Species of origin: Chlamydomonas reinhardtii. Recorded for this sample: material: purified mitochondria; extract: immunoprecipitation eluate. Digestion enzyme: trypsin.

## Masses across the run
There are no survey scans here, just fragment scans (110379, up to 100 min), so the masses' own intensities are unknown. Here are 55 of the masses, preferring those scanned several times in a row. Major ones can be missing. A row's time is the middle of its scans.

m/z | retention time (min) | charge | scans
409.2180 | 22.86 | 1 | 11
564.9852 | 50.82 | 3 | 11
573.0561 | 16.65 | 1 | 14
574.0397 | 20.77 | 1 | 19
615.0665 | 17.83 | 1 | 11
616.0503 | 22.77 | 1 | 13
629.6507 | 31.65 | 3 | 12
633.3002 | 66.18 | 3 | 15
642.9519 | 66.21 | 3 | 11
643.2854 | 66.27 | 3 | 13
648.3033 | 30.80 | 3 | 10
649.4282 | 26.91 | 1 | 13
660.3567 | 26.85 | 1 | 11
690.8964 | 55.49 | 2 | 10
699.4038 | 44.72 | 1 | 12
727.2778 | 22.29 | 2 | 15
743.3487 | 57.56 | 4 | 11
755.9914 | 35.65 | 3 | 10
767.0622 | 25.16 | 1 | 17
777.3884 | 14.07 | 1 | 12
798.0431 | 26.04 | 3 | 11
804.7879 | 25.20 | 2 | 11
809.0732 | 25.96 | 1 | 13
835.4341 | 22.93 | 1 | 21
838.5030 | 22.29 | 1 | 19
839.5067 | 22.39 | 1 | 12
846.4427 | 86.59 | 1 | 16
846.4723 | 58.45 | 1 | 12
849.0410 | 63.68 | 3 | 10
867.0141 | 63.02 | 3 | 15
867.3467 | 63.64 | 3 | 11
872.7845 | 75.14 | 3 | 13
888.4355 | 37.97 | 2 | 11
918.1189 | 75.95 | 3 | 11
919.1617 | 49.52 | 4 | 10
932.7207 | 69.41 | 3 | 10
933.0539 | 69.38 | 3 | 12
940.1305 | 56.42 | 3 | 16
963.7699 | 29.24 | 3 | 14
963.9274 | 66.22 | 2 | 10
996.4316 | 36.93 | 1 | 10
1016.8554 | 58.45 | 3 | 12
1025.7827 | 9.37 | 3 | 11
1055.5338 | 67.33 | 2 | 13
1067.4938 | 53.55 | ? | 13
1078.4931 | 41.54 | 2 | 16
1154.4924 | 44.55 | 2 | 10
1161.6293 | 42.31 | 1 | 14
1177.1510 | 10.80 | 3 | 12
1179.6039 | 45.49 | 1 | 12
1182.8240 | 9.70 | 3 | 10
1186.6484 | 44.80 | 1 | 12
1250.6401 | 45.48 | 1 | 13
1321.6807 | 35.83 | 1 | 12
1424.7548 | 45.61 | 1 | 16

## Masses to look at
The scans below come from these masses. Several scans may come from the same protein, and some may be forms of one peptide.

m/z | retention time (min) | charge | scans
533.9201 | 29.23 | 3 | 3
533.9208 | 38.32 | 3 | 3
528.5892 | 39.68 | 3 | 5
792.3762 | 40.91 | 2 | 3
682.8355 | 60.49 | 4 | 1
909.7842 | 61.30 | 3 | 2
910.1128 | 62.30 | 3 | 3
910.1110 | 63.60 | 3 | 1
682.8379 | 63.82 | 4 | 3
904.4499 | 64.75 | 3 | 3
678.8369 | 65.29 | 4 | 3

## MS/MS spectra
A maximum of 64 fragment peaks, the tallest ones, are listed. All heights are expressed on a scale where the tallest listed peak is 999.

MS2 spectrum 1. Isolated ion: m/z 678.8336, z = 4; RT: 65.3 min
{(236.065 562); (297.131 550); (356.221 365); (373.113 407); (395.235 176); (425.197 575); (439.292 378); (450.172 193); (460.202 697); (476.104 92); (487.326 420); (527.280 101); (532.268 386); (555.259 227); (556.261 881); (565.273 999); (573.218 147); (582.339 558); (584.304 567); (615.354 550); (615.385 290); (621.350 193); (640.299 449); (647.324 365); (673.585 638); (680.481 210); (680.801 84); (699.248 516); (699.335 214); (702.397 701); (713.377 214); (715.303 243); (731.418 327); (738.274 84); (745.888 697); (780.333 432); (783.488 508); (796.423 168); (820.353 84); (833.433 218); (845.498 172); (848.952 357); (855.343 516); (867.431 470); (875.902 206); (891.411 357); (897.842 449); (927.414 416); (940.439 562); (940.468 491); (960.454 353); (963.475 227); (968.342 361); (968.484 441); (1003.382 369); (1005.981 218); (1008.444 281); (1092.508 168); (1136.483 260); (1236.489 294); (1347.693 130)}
Peak assignments: [(702.397, "b6"), (745.888, "y13++"), (940.439, "y16++"), (615.354, "b5"), (867.431, "y15-NH3++"), (487.326, "y4"), (615.385, "y5"), (833.433, "b7"), (1005.981, "y17++"), (713.377, "y6-NH3")]
Top hit: MKELLSMEEMN[Deamidated]TKDTSLDQLLNK
Probability correct: 50%
Alternative assignments: MKELLSMEEMNTKDTSLDQ[Deamidated]LLNK, 5%
Source protein: Uncharacterized protein (CHLRE_02g077200v5, A0A2K3E093), if the peptide is right

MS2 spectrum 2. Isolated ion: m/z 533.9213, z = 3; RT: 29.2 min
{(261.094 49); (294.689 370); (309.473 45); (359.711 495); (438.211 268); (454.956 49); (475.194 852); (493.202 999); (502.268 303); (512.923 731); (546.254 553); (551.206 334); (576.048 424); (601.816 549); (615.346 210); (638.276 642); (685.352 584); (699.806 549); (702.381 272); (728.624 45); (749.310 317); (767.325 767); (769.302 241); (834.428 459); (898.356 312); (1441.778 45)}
Peak assignments: [(493.202, "y8++"), (767.325, "y6"), (638.276, "y5"), (685.352, "b6-NH3"), (546.254, "b9++"), (749.310, "y6-H2O"), (898.356, "y7"), (502.268, "b4"), (702.381, "b6"), (615.346, "b5")]
Top hit: MKELLSMEEM[Oxidation]NTK
Probability correct: 99%
Alternative assignments: -
Source protein: Uncharacterized protein (CHLRE_02g077200v5, A0A2K3E093)

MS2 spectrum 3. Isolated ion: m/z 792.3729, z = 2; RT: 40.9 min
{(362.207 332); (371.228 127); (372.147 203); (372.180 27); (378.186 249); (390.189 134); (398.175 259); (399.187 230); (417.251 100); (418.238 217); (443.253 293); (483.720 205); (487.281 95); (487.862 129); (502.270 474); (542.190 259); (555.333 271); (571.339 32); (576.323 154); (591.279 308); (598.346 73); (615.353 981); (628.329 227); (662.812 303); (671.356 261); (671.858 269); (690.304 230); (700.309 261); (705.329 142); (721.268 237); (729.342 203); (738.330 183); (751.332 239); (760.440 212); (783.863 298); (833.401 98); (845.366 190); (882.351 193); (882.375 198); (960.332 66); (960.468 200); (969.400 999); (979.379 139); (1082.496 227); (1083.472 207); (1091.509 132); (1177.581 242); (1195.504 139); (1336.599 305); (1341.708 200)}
Relative to scan 2, the neutral mass is about 16.01 Da lighter. Recurring here: scan 2's b4 and b5. Moved by the same mass: that scan's y6 to 751.332.
Peak assignments: [(969.400, "y8"), (615.353, "b5"), (502.270, "b4"), (362.207, "y3"), (1336.599, "b11"), (662.812, "y11++"), (783.863, "p-NH3++"), (443.253, "internal-ELLS"), (1177.581, "y10-H2O"), (751.332, "y6"), (1082.496, "y9"), (882.375, "y7"), (1091.509, "b9"), (371.228, "internal-KEL")]
Top hit: MKELLSMEEMNTK
Probability correct: 99%
Alternative assignments: -
Source protein: Uncharacterized protein (CHLRE_02g077200v5, A0A2K3E093)

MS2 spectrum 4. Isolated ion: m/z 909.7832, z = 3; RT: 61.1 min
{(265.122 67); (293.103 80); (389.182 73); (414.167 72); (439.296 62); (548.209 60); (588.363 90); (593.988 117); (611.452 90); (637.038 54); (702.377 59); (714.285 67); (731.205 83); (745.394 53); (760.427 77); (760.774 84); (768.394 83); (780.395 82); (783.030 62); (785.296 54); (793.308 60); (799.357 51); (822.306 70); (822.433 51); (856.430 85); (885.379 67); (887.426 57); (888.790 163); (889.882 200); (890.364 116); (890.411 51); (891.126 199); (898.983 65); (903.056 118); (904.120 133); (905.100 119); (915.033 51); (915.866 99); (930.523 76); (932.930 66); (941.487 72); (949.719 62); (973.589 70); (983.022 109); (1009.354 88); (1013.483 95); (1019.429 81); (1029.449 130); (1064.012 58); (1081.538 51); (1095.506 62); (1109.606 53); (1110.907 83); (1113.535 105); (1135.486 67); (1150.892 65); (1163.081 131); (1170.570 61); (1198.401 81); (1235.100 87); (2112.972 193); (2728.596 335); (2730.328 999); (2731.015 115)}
Peak assignments: [(2112.972, "b18"), (904.120, "p-NH3+++"), (1113.535, "y19++"), (1013.483, "y17++"), (930.523, "y8"), (389.182, "b3"), (702.377, "b6"), (745.394, "y13++"), (890.411, "b15-H2O++"), (1081.538, "y19-CH4SO++")]
Top hit: MKELLSMEEM[Oxidation]NTKDTSLDQLLNK
Probability correct: 60%
Alternative assignments: MKELLSM[Oxidation]EEMNTKDTSLDQLLNK, 30%
Source protein: Uncharacterized protein (CHLRE_02g077200v5, A0A2K3E093)

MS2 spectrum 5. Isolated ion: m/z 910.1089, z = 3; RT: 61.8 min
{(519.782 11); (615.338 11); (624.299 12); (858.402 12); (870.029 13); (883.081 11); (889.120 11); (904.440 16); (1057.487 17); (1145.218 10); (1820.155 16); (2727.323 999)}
Peak assignments: [(1057.487, "b18++"), (904.440, "p-NH3+++")]
Top hit: MKELLSM[Oxidation]EEMN[Deamidated]TKDTSLDQLLNK
Probability correct: 20%
Alternative assignments: MKELLSMEEM[Oxidation]N[Deamidated]TKDTSLDQLLNK, 15%
Source protein: Uncharacterized protein (CHLRE_02g077200v5, A0A2K3E093), if the peptide is right

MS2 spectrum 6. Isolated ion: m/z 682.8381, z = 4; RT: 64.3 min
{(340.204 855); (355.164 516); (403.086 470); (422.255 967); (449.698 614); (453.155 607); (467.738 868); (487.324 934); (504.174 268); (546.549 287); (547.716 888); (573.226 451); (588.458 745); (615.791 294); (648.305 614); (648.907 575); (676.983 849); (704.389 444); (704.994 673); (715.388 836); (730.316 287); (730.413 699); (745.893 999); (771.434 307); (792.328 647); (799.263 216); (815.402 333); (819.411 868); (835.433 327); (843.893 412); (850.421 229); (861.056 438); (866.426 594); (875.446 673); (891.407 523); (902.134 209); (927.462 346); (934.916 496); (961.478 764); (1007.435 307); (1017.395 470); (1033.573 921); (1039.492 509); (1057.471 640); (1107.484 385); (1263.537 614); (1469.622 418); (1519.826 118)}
Peak assignments: [(745.893, "y13++"), (422.255, "y7++"), (487.324, "y4"), (819.411, "y14++"), (730.413, "y6"), (1057.471, "b18++"), (866.426, "y22+++"), (934.916, "b16-NH3++"), (815.402, "b7-H2O")]
Top hit: MKELLSMEEM[Oxidation]N[Deamidated]TKDTSLDQLLNK
Probability correct: 30%
Alternative assignments: MKELLSM[Oxidation]EEMN[Deamidated]TKDTSLDQLLNK, 5%
Source protein: Uncharacterized protein (CHLRE_02g077200v5, A0A2K3E093), if the peptide is right

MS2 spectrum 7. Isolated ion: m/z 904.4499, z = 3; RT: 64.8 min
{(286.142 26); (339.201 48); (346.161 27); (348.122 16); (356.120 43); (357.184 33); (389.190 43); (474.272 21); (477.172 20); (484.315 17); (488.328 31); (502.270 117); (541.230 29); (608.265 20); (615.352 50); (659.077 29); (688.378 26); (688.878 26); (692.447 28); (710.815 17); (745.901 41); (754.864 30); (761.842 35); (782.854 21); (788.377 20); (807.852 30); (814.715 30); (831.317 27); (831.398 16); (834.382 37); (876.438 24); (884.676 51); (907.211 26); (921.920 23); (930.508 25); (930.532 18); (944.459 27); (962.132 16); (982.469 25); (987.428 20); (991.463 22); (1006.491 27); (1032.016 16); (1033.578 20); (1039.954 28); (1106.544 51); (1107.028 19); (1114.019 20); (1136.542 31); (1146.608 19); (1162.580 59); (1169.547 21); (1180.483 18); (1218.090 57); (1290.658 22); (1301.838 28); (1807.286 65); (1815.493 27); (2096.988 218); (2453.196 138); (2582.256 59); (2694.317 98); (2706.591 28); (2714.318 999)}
Peak assignments: [(2096.988, "b18"), (502.270, "b4"), (1218.090, "y21-NH3++"), (615.352, "b5"), (389.190, "b3"), (944.459, "b8-H2O"), (688.878, "y12++ isotope"), (688.378, "y12++"), (982.469, "b17-H2O++"), (1290.658, "y22++"), (991.463, "b17++"), (1169.547, "b20++"), (1146.608, "y10"), (930.532, "y8"), (484.315, "internal-KELL"), (710.815, "b12-NH3++"), (348.122, "internal-SME")]
Top hit: MKELLSMEEMNTKDTSLDQLLNK
Probability correct: 90%
Alternative assignments: -
Source protein: Uncharacterized protein (CHLRE_02g077200v5, A0A2K3E093)

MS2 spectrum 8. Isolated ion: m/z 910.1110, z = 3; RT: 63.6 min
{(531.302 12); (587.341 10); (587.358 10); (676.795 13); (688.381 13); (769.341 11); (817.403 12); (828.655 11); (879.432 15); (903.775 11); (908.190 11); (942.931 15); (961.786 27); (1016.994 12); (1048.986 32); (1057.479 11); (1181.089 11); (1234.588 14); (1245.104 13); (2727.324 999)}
Peak assignments: [(2727.324, "p"), (1048.986, "y18++"), (942.931, "b16++"), (688.381, "y12++"), (676.795, "b11++"), (903.775, "p-H2O+++")]
Top hit: M[Oxidation]KELLSMEEMNTKDTSLDQLLNK picked at isotope +1
Probability correct: 15%
Alternative assignments: MKELLSM[Oxidation]EEMNTKDTSLDQ[Deamidated]LLNK, 5%; MKELLSMEEM[Oxidation]NTKDTSLDQ[Deamidated]LLNK, 5%; M[Oxidation]KELLSMEEMN[Deamidated]TKDTSLDQLLNK, 5%
Source protein: Uncharacterized protein (CHLRE_02g077200v5, A0A2K3E093), if the peptide is right

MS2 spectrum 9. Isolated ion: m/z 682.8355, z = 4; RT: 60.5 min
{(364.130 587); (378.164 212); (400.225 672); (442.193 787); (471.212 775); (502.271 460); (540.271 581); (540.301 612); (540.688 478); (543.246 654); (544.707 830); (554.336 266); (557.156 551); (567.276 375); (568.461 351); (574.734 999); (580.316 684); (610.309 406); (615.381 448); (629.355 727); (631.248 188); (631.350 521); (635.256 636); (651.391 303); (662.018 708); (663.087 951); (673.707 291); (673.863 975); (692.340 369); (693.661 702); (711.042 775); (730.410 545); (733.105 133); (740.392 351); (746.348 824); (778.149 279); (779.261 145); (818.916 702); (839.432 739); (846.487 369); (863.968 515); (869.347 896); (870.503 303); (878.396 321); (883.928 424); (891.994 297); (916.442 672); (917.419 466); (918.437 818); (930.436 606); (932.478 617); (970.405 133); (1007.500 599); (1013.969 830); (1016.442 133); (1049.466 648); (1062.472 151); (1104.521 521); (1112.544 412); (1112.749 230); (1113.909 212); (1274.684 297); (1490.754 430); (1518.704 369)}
Peak assignments: [(1013.969, "y17++"), (730.410, "y6"), (502.271, "b4"), (615.381, "y5"), (1490.754, "y13"), (883.928, "y15++"), (1274.684, "y11")]
Top hit: MKELLSMEEM[Oxidation]N[Deamidated]TKDTSLDQLLNK
Probability correct: 35%
Alternative assignments: MKELLSMEEM[Oxidation]NTKDTSLDQLLNK picked at isotope +1, 10%; MKELLSM[Oxidation]EEMN[Deamidated]TKDTSLDQLLNK, 5%
Source protein: Uncharacterized protein (CHLRE_02g077200v5, A0A2K3E093), if the peptide is right

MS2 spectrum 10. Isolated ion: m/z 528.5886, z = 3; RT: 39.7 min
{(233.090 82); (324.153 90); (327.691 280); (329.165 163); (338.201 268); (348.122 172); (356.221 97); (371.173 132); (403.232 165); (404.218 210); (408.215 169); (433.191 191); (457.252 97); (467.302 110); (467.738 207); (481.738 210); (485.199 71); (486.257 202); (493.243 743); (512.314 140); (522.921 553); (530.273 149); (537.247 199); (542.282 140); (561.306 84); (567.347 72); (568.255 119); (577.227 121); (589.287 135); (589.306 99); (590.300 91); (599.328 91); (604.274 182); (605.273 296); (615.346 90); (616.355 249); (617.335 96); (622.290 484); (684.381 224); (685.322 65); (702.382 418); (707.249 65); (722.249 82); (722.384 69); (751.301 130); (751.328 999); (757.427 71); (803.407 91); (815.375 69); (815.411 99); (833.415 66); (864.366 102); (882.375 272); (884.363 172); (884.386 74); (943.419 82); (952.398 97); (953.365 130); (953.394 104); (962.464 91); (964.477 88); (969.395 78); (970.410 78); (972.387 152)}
The same neutral mass as scan 3, at another charge. Shared peaks include scan 3's b5, y6, y7 and y8.
Peak assignments: [(751.328, "y6"), (493.243, "y4"), (522.921, "p-NH3+++"), (622.290, "y5"), (702.382, "b6"), (882.375, "y7"), (684.381, "b6-H2O"), (481.738, "b8++"), (537.247, "b9-H2O++"), (604.274, "y5-H2O"), (348.122, "internal-SME"), (408.215, "b7-H2O++"), (589.287, "y10-H2O++"), (371.173, "b3-H2O"), (864.366, "y7-H2O"), (815.411, "b7-H2O"), (962.464, "b8"), (615.346, "b5"), (969.395, "y8"), (485.199, "y8++"), (833.415, "b7")]
Top hit: MKELLSMEEMNTK
Probability correct: 90%
Alternative assignments: -
Source protein: Uncharacterized protein (CHLRE_02g077200v5, A0A2K3E093)

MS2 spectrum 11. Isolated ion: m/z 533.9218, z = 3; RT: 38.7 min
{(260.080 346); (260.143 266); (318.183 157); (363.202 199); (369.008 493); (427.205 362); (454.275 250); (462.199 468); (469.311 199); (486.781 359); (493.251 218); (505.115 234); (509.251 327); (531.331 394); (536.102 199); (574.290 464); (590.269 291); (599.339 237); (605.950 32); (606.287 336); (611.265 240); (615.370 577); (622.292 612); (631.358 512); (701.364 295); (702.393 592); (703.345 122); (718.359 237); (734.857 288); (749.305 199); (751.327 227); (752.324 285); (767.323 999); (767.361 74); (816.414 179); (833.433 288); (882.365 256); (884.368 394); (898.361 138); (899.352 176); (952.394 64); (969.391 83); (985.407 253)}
Against scan 10, this peptide measures about 16.00 Da heavier. Shared peaks include scan 10's b6, y4, y5 and y6. Shifted by that mass: scan 10's y7 to 898.361, y8 to 985.407.
Peak assignments: [(622.292, "y5"), (702.393, "b6"), (574.290, "y10-CH4SO++"), (606.287, "y10++"), (734.857, "y12++"), (260.143, "b2"), (985.407, "y8"), (611.265, "b10-NH3++"), (751.327, "y6"), (493.251, "y4"), (898.361, "y7")]
Top hit: MKELLSM[Oxidation]EEMNTK
Probability correct: 50%
Alternative assignments: MKELLSMEEM[Oxidation]NTK, 45%
Source protein: Uncharacterized protein (CHLRE_02g077200v5, A0A2K3E093)

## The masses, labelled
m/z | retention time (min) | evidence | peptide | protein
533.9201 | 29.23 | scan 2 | MKELLSMEEM[Oxidation]NTK | Uncharacterized protein (A0A2K3E093)
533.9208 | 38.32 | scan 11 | MKELLSM[Oxidation]EEMNTK (site uncertain) | Uncharacterized protein (A0A2K3E093)
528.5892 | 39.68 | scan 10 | MKELLSMEEMNTK | Uncharacterized protein (A0A2K3E093)
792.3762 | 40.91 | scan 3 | MKELLSMEEMNTK | Uncharacterized protein (A0A2K3E093)
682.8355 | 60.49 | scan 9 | MKELLSMEEM[Oxidation]N[Deamidated]TKDTSLDQLLNK (only a guess) | Uncharacterized protein (A0A2K3E093), if the peptide is right
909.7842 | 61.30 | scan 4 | MKELLSMEEM[Oxidation]NTKDTSLDQLLNK (site uncertain) | Uncharacterized protein (A0A2K3E093)
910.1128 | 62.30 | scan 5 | MKELLSM[Oxidation]EEMN[Deamidated]TKDTSLDQLLNK (only a guess) | Uncharacterized protein (A0A2K3E093), if the peptide is right
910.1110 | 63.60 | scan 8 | M[Oxidation]KELLSMEEMNTKDTSLDQLLNK picked at isotope +1 (only a guess) | Uncharacterized protein (A0A2K3E093), if the peptide is right
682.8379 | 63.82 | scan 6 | MKELLSMEEM[Oxidation]N[Deamidated]TKDTSLDQLLNK (only a guess) | Uncharacterized protein (A0A2K3E093), if the peptide is right
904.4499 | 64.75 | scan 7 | MKELLSMEEMNTKDTSLDQLLNK | Uncharacterized protein (A0A2K3E093)
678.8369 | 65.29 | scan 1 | MKELLSMEEMN[Deamidated]TKDTSLDQLLNK (only a guess) | Uncharacterized protein (A0A2K3E093), if the peptide is right

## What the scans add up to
- Scans 2, 3, 4, 7, 10 and 11: 2 peptides of Uncharacterized protein (CHLRE_02g077200v5, A0A2K3E093). These scans cover residues 1-23 of its 273 residues. Scans 1, 5, 6, 8 and 9 may belong here too.